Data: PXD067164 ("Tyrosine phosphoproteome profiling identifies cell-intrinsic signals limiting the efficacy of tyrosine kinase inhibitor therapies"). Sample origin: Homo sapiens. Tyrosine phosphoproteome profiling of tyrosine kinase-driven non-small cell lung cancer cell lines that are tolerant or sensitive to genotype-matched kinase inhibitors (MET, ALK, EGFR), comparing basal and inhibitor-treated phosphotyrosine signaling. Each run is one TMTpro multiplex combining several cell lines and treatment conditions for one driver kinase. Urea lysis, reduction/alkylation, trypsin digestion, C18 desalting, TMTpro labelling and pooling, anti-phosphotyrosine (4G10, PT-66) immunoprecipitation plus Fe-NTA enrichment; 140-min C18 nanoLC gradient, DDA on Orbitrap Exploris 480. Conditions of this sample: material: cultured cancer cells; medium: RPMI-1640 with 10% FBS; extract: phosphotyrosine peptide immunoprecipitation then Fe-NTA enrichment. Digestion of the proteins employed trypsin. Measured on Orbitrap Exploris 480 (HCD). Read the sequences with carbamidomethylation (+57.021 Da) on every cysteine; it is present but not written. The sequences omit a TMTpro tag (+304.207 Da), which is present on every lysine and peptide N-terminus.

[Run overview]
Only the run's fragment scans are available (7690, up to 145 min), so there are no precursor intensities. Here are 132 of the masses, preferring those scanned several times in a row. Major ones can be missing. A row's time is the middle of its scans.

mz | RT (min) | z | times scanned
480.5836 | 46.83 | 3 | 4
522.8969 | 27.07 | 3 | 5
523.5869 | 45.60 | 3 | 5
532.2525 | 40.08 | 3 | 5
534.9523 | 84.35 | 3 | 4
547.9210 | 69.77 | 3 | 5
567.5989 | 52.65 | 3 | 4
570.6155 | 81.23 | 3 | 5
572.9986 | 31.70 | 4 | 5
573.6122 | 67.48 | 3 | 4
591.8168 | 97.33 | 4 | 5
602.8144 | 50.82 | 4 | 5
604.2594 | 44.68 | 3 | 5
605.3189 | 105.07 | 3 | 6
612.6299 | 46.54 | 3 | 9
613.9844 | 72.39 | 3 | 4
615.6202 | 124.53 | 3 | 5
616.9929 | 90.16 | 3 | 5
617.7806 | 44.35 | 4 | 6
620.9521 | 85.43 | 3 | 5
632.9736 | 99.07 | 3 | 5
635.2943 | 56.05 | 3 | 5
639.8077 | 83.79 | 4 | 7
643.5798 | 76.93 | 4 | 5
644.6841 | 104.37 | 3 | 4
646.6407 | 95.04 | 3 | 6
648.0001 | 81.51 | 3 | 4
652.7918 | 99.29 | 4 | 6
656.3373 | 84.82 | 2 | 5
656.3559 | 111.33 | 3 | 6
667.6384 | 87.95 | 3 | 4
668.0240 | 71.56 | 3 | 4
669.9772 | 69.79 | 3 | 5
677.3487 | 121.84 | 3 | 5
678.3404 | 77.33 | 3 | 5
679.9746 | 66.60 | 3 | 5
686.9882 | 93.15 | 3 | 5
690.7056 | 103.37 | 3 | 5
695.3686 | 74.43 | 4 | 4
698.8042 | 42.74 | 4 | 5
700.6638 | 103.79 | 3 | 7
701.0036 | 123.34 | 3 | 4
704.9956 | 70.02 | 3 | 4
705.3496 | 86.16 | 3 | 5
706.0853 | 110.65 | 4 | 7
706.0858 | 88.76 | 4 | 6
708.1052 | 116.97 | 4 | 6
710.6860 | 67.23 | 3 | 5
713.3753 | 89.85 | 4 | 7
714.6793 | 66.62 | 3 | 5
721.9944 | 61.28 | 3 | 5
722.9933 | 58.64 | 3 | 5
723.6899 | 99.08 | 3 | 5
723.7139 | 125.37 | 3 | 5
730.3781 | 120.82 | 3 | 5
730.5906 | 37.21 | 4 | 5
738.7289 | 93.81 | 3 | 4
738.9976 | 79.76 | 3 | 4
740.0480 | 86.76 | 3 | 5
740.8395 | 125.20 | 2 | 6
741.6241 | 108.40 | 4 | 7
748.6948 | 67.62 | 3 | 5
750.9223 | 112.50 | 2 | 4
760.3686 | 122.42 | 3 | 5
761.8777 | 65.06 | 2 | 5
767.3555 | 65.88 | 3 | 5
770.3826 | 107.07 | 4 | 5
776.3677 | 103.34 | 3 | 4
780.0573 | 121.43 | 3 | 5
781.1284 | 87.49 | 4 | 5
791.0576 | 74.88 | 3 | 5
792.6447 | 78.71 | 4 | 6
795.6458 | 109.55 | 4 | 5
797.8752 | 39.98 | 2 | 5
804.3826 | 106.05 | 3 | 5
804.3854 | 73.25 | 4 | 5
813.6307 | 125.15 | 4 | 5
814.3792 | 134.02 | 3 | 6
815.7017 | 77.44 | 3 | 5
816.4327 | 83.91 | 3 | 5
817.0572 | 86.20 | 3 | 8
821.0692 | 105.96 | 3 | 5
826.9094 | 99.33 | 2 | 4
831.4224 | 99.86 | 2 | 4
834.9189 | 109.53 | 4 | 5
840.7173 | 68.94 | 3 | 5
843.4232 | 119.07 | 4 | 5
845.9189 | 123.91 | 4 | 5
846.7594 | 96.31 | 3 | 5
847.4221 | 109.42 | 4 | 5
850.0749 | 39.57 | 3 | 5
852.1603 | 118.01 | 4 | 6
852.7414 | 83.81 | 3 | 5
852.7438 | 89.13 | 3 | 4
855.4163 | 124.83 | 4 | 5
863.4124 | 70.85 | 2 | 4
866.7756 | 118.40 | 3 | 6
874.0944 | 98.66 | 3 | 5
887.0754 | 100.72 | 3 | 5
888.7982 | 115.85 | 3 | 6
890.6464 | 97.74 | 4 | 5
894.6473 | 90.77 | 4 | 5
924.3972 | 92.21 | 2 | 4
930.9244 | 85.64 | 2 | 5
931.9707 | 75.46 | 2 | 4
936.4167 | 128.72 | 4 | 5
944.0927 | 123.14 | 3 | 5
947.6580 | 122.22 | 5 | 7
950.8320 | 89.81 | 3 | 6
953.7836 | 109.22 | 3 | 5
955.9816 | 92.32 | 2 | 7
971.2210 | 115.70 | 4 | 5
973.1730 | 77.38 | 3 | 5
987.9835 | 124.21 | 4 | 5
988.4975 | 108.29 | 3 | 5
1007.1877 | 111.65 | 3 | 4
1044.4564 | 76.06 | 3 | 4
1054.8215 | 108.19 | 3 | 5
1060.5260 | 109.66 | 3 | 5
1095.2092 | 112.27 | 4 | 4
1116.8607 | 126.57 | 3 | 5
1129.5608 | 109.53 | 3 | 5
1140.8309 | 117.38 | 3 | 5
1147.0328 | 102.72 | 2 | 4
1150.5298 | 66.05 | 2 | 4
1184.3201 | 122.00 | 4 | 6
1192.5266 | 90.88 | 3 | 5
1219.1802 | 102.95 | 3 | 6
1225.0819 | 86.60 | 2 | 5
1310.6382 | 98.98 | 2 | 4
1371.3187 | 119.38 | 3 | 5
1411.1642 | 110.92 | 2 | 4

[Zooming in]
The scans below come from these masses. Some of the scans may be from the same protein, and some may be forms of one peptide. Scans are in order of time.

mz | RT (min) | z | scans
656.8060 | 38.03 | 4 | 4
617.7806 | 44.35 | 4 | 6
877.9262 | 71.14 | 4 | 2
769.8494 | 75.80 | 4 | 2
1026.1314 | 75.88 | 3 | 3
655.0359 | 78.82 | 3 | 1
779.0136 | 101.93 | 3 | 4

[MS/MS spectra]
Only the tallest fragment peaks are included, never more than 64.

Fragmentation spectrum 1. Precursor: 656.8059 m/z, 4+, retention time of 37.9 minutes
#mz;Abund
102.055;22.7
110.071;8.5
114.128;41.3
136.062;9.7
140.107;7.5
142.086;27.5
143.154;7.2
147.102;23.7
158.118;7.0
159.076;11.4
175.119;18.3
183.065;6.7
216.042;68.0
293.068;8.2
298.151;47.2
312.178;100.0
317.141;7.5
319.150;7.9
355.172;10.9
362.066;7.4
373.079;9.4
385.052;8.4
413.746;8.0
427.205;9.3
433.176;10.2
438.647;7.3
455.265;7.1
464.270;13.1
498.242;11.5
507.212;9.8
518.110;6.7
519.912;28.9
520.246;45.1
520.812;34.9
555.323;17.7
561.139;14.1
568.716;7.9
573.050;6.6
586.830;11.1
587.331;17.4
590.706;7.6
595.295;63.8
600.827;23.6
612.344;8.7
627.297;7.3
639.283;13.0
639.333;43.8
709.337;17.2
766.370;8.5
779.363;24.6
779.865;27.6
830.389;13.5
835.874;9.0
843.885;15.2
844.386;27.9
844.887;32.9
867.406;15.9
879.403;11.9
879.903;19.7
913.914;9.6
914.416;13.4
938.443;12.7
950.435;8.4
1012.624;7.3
Putative IDs:
1) RHEVTICNY[Phospho]EASANPADHR: 0.99
Fragment ions: {"immonium E": 102.055, "immonium H": 110.071, "internal-AS": 159.076, "y1": 175.119, "immonium Y(ph)": 216.042, "y5++": 298.151, "y2": 312.178, "y6++": 355.172, "internal-Y[Phospho]E": 373.079, "b4++": 413.746, "y3": 427.205, "b5-H2O++": 455.265, "b5++": 464.270, "y4": 498.242, "internal-CNY[Phospho]": 518.110, "b9+++": 519.912, "b9+++ iso1": 520.246, "b6++": 520.812, "y5": 595.295, "b7++": 600.827, "y6": 709.337, "b9++": 779.363, "b9++ iso1": 779.865, "b10++": 843.885, "b10++ iso1": 844.386, "b10++ iso2": 844.887, "y8": 867.406, "b11++": 879.403, "b11++ iso1": 879.903, "b12-H2O++": 913.914, "b12-H2O++ iso1": 914.416, "y9": 938.443}

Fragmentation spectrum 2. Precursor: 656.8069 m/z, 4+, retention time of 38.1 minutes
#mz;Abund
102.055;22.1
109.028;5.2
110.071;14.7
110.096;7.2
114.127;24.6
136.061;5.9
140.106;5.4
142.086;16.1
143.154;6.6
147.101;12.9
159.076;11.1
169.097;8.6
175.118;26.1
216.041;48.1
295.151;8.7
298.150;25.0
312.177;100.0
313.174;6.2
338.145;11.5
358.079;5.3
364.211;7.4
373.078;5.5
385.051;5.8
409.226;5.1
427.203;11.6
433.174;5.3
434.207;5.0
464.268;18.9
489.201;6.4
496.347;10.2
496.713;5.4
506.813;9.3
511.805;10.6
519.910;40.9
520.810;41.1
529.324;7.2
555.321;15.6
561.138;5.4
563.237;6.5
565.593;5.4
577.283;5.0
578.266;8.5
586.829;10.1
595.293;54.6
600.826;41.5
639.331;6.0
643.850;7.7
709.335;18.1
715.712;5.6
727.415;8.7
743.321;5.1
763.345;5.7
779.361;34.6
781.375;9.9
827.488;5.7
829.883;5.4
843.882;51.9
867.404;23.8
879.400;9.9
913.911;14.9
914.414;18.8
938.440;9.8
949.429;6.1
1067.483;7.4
Same precursor as scan 1 and at about the same time. Recurring here: that scan's y1, y2, y3, y5, y5++, y6, y8 and y9.
Putative IDs:
1) RHEVTICNY[Phospho]EASANPADHR: 0.99
Fragment ions: {"immonium E": 102.055, "immonium H": 110.071, "internal-AS": 159.076, "internal-PA": 169.097, "y1": 175.118, "immonium Y(ph)": 216.041, "y2-NH3": 295.151, "y5++": 298.150, "y2": 312.177, "internal-NY[Phospho]": 358.079, "b3++": 364.211, "internal-Y[Phospho]E": 373.078, "y3": 427.203, "y8++": 434.207, "b5++": 464.268, "b6-H2O++": 511.805, "b9+++": 519.910, "b6++": 520.810, "y5-H2O": 577.283, "y5-NH3": 578.266, "y5": 595.293, "b7++": 600.826, "y6": 709.335, "b3": 727.415, "y7-NH3": 763.345, "b9++": 779.361, "b10++": 843.882, "y8": 867.404, "b11++": 879.400, "b12-H2O++": 913.911, "b12-H2O++ iso1": 914.414, "y9": 938.440, "b13-H2O++": 949.429, "y10": 1067.483}

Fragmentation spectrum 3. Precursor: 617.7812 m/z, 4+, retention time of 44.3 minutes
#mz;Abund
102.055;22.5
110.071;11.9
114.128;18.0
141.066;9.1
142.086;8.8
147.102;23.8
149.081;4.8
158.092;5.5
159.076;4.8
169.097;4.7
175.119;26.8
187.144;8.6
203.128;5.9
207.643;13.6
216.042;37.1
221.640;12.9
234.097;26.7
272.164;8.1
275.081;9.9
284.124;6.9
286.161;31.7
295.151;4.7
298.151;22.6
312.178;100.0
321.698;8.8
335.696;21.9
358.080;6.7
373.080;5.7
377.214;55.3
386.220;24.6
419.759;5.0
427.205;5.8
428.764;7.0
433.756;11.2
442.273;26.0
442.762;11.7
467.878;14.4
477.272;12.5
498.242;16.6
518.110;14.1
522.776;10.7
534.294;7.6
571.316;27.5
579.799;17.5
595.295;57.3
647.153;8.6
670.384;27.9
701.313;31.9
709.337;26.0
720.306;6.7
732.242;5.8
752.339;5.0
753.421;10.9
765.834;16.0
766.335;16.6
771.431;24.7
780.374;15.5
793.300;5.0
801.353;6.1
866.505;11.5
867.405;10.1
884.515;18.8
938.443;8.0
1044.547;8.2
Relative to scan 1, this peptide measures about 156.10 Da lighter. Recurring here: scan 1's y2, y3, y4, y5, y5++, y6, y8 and y9. Moved by the same mass, divided by the ion's charge: scan 1's b4++ to 335.696 (b3++ here), b5++ to 386.220 (b4++ here), b6++ to 442.762 (b5++ here), b7++ to 522.776 (b6++ here), b9++ to 701.313 (b8++ here).
Putative IDs:
1) HEVTICNY[Phospho]EASANPADHR: 0.99
Fragment ions: {"immonium E": 102.055, "immonium H": 110.071, "internal-AS-H2O": 141.066, "y1-NH3": 158.092, "internal-AS": 159.076, "internal-PA": 169.097, "y1": 175.119, "immonium Y(ph)": 216.042, "b1++": 221.640, "internal-CN": 275.081, "internal-PAD": 284.124, "b2++": 286.161, "y2-NH3": 295.151, "y5++": 298.151, "y2": 312.178, "b3++": 335.696, "internal-NY[Phospho]": 358.080, "internal-Y[Phospho]E": 373.080, "b4-H2O++": 377.214, "b4++": 386.220, "y3": 427.205, "b5-H2O++": 433.756, "b1": 442.273, "b5++": 442.762, "y4": 498.242, "internal-CNY[Phospho]": 518.110, "b6++": 522.776, "b2": 571.316, "b7++": 579.799, "y5": 595.295, "internal-CNY[Phospho]E": 647.153, "b3": 670.384, "b8++": 701.313, "y6": 709.337, "b4-H2O": 753.421, "b9++": 765.834, "b9++ iso1": 766.335, "b4": 771.431, "y7": 780.374, "b10++": 801.353, "b5-H2O": 866.505, "y8": 867.405, "b5": 884.515, "y9": 938.443, "b6": 1044.547}

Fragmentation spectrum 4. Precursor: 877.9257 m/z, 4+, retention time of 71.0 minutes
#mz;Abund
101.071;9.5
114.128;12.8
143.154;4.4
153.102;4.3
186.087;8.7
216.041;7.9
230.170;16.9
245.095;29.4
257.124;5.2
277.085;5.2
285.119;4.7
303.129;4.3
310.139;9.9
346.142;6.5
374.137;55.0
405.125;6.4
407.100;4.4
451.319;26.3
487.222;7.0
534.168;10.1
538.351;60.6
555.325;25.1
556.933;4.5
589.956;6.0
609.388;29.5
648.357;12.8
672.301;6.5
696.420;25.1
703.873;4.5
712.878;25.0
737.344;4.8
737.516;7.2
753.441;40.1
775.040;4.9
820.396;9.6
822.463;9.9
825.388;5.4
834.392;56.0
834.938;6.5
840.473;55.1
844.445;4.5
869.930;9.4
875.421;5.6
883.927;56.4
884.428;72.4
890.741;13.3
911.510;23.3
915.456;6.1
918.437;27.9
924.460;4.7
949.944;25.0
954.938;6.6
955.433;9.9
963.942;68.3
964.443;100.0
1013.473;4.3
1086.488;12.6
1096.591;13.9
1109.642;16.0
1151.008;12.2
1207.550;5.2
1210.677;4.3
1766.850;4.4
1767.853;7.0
Putative IDs:
1) KQEDGEEY[Phospho]VCPM[Oxidation]ELGQASGSASK: 0.99
Fragment ions: {"immonium Q": 101.071, "internal-GQ": 186.087, "immonium Y(ph)": 216.041, "internal-PM[Oxidation]": 245.095, "internal-GQA": 257.124, "internal-M[Oxidation]E": 277.085, "internal-ASGS": 303.129, "internal-PM[Oxidation]E": 374.137, "internal-CPM[Oxidation]": 405.125, "y1": 451.319, "internal-PM[Oxidation]EL": 487.222, "internal-CPM[Oxidation]E": 534.168, "y2": 538.351, "b4++": 555.325, "y3": 609.388, "b6++": 648.357, "internal-PM[Oxidation]ELGQ": 672.301, "y4": 696.420, "b7-H2O++": 703.873, "b7++": 712.878, "b1": 737.516, "y5": 753.441, "y6-H2O": 822.463, "b8-H2O++": 825.388, "b8++": 834.392, "y6": 840.473, "b9-NH3++": 875.421, "b9++": 883.927, "b9++ iso1": 884.428, "y7": 911.510, "b10-H2O++": 954.938, "b10-NH3++": 955.433, "b10++": 963.942, "b10++ iso1": 964.443, "y9": 1096.591, "b4": 1109.642, "b9": 1766.850, "b9 iso1": 1767.853}

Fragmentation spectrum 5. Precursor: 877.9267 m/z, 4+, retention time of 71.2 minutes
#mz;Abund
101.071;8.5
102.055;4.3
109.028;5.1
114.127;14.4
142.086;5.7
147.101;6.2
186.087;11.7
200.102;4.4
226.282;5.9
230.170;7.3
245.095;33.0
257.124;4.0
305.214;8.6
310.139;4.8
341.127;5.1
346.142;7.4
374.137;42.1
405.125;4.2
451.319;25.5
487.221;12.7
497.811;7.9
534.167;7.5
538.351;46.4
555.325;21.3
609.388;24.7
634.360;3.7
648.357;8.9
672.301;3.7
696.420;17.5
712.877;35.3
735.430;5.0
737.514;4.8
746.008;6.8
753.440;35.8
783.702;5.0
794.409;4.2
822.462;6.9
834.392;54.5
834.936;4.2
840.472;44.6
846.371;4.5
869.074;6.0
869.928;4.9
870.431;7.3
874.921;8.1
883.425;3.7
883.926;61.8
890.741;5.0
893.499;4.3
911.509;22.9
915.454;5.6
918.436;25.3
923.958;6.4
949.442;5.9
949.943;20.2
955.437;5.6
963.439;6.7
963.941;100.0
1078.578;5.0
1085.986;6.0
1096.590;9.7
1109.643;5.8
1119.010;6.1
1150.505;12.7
The same precursor as scan 4 and at about the same time. Shared peaks include scan 4's y1, y2, y3, y4, y5, y6, y7 and y9.
Putative IDs:
1) KQEDGEEY[Phospho]VCPM[Oxidation]ELGQASGSASK: 0.99
Fragment ions: {"immonium Q": 101.071, "immonium E": 102.055, "internal-GQ": 186.087, "internal-QA": 200.102, "internal-PM[Oxidation]": 245.095, "internal-GQA": 257.124, "tag ion": 305.214, "internal-PM[Oxidation]E": 374.137, "internal-CPM[Oxidation]": 405.125, "y1": 451.319, "internal-PM[Oxidation]EL": 487.221, "b3++": 497.811, "internal-CPM[Oxidation]E": 534.167, "y2": 538.351, "b4++": 555.325, "y3": 609.388, "b6++": 648.357, "internal-PM[Oxidation]ELGQ": 672.301, "y4": 696.420, "b7++": 712.877, "y5-H2O": 735.430, "b1": 737.514, "y5": 753.440, "y6-H2O": 822.462, "b8++": 834.392, "y6": 840.472, "b9-H2O++": 874.921, "b9++": 883.926, "y7-H2O": 893.499, "y7": 911.509, "b10-NH3++": 955.437, "b10++": 963.941, "y9-H2O": 1078.578, "b12++": 1085.986, "y9": 1096.590, "b4": 1109.643, "b13++": 1150.505}

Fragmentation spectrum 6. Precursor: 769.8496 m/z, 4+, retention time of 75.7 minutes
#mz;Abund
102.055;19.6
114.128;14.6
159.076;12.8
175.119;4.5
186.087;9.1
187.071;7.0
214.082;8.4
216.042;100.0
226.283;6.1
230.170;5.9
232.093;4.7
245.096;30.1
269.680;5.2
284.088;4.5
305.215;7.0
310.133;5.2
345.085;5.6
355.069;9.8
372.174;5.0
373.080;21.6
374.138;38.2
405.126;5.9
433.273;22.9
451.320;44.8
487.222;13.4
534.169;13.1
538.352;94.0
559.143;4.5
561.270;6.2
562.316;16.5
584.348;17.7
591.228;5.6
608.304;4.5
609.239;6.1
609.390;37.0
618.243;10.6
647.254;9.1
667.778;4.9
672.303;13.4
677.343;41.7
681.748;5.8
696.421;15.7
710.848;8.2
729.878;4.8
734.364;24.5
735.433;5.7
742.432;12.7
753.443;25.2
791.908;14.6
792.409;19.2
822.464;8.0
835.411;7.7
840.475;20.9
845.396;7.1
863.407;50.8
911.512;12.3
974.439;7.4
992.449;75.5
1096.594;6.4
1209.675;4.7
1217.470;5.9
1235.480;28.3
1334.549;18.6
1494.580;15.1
Against scan 4, this peptide measures about 432.30 Da lighter. The peaks in common include scan 4's y1, y2, y3, y4, y5, y6, y7 and y9. Moved by the same mass: that scan's b4 to 677.343 (b3 here), b9 to 1334.549 (b8 here).
Putative IDs:
1) QEDGEEY[Phospho]VCPM[Oxidation]ELGQASGSASK: 0.99
Fragment ions: {"immonium E": 102.055, "internal-AS": 159.076, "internal-GQ": 186.087, "internal-GE": 187.071, "internal-SGS-H2O": 214.082, "immonium Y(ph)": 216.042, "internal-SGS": 232.093, "internal-PM[Oxidation]": 245.096, "y2++": 269.680, "tag ion": 305.215, "internal-EY[Phospho]-CO": 345.085, "internal-EY[Phospho]-H2O": 355.069, "internal-EY[Phospho]": 373.080, "internal-PM[Oxidation]E": 374.138, "internal-CPM[Oxidation]": 405.126, "b1": 433.273, "y1": 451.320, "internal-PM[Oxidation]EL": 487.222, "internal-CPM[Oxidation]E": 534.169, "y2": 538.352, "internal-GEEY[Phospho]": 559.143, "b2": 562.316, "y3": 609.390, "internal-PM[Oxidation]ELGQ": 672.303, "b3": 677.343, "y4": 696.421, "b4": 734.364, "y5-H2O": 735.433, "y5": 753.443, "y13++": 791.908, "y13++ iso1": 792.409, "y6-H2O": 822.464, "a5": 835.411, "y6": 840.475, "b5-H2O": 845.396, "b5": 863.407, "y7": 911.512, "b6-H2O": 974.439, "b6": 992.449, "y9": 1096.594, "y10": 1209.675, "b7-H2O": 1217.470, "b7": 1235.480, "b8": 1334.549, "b9": 1494.580}

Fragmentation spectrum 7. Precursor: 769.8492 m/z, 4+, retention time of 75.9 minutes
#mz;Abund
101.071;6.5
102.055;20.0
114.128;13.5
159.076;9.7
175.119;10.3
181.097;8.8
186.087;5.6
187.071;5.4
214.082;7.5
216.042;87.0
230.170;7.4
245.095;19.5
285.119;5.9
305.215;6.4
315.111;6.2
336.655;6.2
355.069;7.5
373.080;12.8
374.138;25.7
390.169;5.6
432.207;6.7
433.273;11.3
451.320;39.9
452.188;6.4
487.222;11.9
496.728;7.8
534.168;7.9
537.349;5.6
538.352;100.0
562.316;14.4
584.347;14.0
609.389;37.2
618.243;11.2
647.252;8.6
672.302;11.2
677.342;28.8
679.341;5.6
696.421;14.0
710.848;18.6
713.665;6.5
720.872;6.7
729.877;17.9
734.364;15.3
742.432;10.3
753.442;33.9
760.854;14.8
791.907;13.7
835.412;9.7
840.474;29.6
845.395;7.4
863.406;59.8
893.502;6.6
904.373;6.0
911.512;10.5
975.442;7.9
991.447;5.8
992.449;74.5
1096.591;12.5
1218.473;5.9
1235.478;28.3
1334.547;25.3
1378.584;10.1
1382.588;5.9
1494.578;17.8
The same precursor as scan 6 and at about the same time. Recurring here: that scan's y2, y3, y4, y5, y6, y7, y9 and y13++.
Putative IDs:
1) QEDGEEY[Phospho]VCPM[Oxidation]ELGQASGSASK: 0.99
Fragment ions: {"immonium Q": 101.071, "immonium E": 102.055, "internal-AS": 159.076, "internal-GQ": 186.087, "internal-GE": 187.071, "immonium Y(ph)": 216.042, "internal-PM[Oxidation]": 245.095, "tag ion": 305.215, "internal-EY[Phospho]-H2O": 355.069, "internal-EY[Phospho]": 373.080, "internal-PM[Oxidation]E": 374.138, "internal-M[Oxidation]EL": 390.169, "b1": 433.273, "y1": 451.320, "internal-PM[Oxidation]EL": 487.222, "internal-CPM[Oxidation]E": 534.168, "y2": 538.352, "b2": 562.316, "y3": 609.389, "internal-PM[Oxidation]ELGQ": 672.302, "b3": 677.342, "y4": 696.421, "b4": 734.364, "y5": 753.442, "y13++": 791.907, "a5": 835.412, "y6": 840.474, "b5-H2O": 845.395, "b5": 863.406, "y7-H2O": 893.502, "y7": 911.512, "b6": 992.449, "y9": 1096.591, "b7": 1235.478, "b8": 1334.547, "b9": 1494.578}

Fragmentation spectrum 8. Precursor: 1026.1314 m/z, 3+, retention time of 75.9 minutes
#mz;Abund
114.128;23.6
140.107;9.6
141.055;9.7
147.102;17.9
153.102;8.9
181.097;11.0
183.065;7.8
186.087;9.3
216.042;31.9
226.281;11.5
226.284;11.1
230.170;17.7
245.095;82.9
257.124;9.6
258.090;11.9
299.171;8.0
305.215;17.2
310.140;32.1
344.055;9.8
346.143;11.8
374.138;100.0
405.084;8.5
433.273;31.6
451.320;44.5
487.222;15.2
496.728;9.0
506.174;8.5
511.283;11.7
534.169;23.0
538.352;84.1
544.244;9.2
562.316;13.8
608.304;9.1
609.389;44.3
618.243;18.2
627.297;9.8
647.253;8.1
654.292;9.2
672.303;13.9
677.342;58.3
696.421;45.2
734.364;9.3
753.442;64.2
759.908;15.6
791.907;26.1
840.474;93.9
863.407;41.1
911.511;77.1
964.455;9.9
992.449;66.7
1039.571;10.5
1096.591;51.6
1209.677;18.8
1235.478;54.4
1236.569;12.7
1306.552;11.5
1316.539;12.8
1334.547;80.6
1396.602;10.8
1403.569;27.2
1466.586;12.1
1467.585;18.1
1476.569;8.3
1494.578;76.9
Same neutral mass as scan 6, in a different charge state and at about the same time. Shared peaks include that scan's y3, y4, y5, y6, y7, y9, y10 and y13++.
Putative IDs:
1) QEDGEEY[Phospho]VCPM[Oxidation]ELGQASGSASK: 0.99
Fragment ions: {"internal-GQ": 186.087, "immonium Y(ph)": 216.042, "internal-PM[Oxidation]": 245.095, "internal-GQA": 257.124, "internal-CP": 258.090, "internal-LGQ": 299.171, "tag ion": 305.215, "internal-PM[Oxidation]E": 374.138, "b1": 433.273, "y1": 451.320, "internal-PM[Oxidation]EL": 487.222, "y8-H2O++": 511.283, "internal-CPM[Oxidation]E": 534.169, "y2": 538.352, "internal-PM[Oxidation]ELG": 544.244, "b2": 562.316, "y3": 609.389, "internal-PM[Oxidation]ELGQ": 672.303, "b3": 677.342, "y4": 696.421, "b4": 734.364, "y5": 753.442, "y13-CH4SO++": 759.908, "y13++": 791.907, "y6": 840.474, "b5": 863.407, "y7": 911.511, "a6": 964.455, "b6": 992.449, "y8": 1039.571, "y9": 1096.591, "y10": 1209.677, "b7": 1235.478, "a8": 1306.552, "b8-H2O": 1316.539, "b8": 1334.547, "a9": 1466.586, "a9 iso1": 1467.585, "b9-H2O": 1476.569, "b9": 1494.578}

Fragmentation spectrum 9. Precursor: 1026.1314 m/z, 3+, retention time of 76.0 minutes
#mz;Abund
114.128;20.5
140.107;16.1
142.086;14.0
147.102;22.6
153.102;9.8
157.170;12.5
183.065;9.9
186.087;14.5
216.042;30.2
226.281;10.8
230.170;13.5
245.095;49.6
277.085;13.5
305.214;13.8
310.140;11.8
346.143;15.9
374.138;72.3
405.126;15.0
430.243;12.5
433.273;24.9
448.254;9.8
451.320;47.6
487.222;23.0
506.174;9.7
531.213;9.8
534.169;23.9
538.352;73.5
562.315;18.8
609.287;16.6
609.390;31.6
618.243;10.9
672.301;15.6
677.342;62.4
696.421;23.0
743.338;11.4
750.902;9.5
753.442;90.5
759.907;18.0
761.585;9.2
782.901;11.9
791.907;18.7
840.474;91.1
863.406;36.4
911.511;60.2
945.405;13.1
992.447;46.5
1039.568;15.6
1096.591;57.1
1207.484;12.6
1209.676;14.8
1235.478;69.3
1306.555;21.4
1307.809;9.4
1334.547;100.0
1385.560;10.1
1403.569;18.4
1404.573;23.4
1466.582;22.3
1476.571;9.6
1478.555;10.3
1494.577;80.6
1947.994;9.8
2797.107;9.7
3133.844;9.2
The same precursor as scan 8 and at about the same time. Recurring here: scan 8's y4, y5, y6, y7, y8, y9, y10 and y13++.
Putative IDs:
1) QEDGEEY[Phospho]VCPM[Oxidation]ELGQASGSASK: 0.99
Fragment ions: {"internal-GQ": 186.087, "immonium Y(ph)": 216.042, "internal-PM[Oxidation]": 245.095, "internal-M[Oxidation]E": 277.085, "tag ion": 305.214, "internal-PM[Oxidation]E": 374.138, "internal-CPM[Oxidation]": 405.126, "b1": 433.273, "y1": 451.320, "internal-PM[Oxidation]EL": 487.222, "internal-CPM[Oxidation]E": 534.169, "y2": 538.352, "b2": 562.315, "y3": 609.390, "internal-PM[Oxidation]ELGQ": 672.301, "b3": 677.342, "y4": 696.421, "y5": 753.442, "y13-CH4SO++": 759.907, "y13-H2O++": 782.901, "y13++": 791.907, "y6": 840.474, "b5": 863.406, "y7": 911.511, "b6": 992.447, "y8": 1039.568, "y9": 1096.591, "a7": 1207.484, "y10": 1209.676, "b7": 1235.478, "a8": 1306.555, "b8": 1334.547, "a9": 1466.582, "b9-H2O": 1476.571, "b9": 1494.577}

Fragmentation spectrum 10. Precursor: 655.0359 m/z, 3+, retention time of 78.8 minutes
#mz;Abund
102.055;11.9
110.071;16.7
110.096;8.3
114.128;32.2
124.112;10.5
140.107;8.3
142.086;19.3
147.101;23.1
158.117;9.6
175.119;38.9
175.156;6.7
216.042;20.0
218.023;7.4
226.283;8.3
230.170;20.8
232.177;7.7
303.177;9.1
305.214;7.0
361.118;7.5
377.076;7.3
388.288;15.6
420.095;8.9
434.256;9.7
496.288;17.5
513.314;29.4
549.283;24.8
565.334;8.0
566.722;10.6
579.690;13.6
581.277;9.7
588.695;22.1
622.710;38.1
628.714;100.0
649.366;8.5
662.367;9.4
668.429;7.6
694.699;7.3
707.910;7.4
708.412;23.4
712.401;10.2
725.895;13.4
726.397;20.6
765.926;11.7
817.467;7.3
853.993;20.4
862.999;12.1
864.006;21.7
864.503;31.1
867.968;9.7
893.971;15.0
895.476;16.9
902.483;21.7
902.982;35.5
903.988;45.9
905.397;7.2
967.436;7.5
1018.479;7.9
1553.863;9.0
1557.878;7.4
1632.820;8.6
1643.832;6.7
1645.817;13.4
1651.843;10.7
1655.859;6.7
Putative IDs:
1) EDLY[Phospho]LKPIQR: 0.99
Fragment ions: {"immonium E": 102.055, "y1": 175.119, "immonium Y(ph)": 216.042, "y2": 303.177, "tag ion": 305.214, "b1": 434.256, "y4-NH3": 496.288, "y4": 513.314, "b2": 549.283, "b3": 662.367, "y8++": 707.910, "b6++": 725.895, "b6++ iso1": 726.397, "b4": 905.397, "b5": 1018.479}

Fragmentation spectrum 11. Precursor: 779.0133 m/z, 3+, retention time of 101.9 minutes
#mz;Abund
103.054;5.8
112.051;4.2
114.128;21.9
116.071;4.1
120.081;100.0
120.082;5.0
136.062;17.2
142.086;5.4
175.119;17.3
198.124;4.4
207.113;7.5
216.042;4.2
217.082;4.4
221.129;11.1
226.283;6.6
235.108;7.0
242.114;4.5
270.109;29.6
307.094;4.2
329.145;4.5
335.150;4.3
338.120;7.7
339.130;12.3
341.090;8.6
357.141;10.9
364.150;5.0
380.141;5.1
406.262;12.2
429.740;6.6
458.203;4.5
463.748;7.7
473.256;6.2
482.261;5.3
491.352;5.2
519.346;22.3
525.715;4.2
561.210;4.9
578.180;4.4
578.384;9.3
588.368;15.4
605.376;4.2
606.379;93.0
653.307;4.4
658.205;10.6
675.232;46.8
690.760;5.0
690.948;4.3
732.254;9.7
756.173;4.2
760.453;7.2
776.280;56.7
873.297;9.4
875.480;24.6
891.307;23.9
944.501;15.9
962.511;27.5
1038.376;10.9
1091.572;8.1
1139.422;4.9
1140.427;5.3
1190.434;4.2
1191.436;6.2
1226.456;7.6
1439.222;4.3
Putative IDs:
1) TLSPGDSFSTFDTPY[Phospho]CR: 0.99
Fragment ions: {"immonium F": 120.081, "y1": 175.119, "internal-SF-CO": 207.113, "immonium Y(ph)": 216.042, "internal-DT": 217.082, "internal-SF": 235.108, "internal-SPG": 242.114, "internal-PGD": 270.109, "y2": 335.150, "y4++": 338.120, "internal-PY[Phospho]": 341.090, "internal-SPGD": 357.141, "internal-TFD": 364.150, "b1": 406.262, "a2": 491.352, "b2": 519.346, "y8-H2O++": 561.210, "y3": 578.180, "a3": 578.384, "b3-H2O": 588.368, "b3": 606.379, "y4-NH3": 658.205, "y4": 675.232, "b5": 760.453, "y5": 776.280, "y6-H2O": 873.297, "b6": 875.480, "y6": 891.307, "b7-H2O": 944.501, "b7": 962.511, "y7": 1038.376, "b8-H2O": 1091.572, "y8": 1139.422, "y8 iso1": 1140.427, "y9": 1226.456}

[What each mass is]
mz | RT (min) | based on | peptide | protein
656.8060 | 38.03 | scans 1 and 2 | RHEVTICNY[Phospho]EASANPADHR | PITHD1
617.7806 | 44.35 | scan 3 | HEVTICNY[Phospho]EASANPADHR | PITHD1
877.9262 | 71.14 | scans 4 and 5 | KQEDGEEY[Phospho]VCPM[Oxidation]ELGQASGSASK | PPFIBP1
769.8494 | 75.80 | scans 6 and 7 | QEDGEEY[Phospho]VCPM[Oxidation]ELGQASGSASK | PPFIBP1
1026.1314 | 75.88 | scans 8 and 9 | QEDGEEY[Phospho]VCPM[Oxidation]ELGQASGSASK | PPFIBP1
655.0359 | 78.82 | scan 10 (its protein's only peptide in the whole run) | EDLY[Phospho]LKPIQR | EEF2 (rests on one peptide)
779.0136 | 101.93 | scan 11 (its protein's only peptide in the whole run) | TLSPGDSFSTFDTPY[Phospho]CR | NIT2 (rests on one peptide)

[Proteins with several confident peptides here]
- Scans 1, 2 and 3: 2 peptides of PITH domain-containing protein 1 (PITHD1, Q9GZP4). These scans cover residues 181-199 of its 211 residues.
- Scans 4, 5, 6, 7, 8 and 9: 2 peptides of Liprin-beta-1 (PPFIBP1, Q86W92). These scans cover residues 917-939 of its 1011 residues.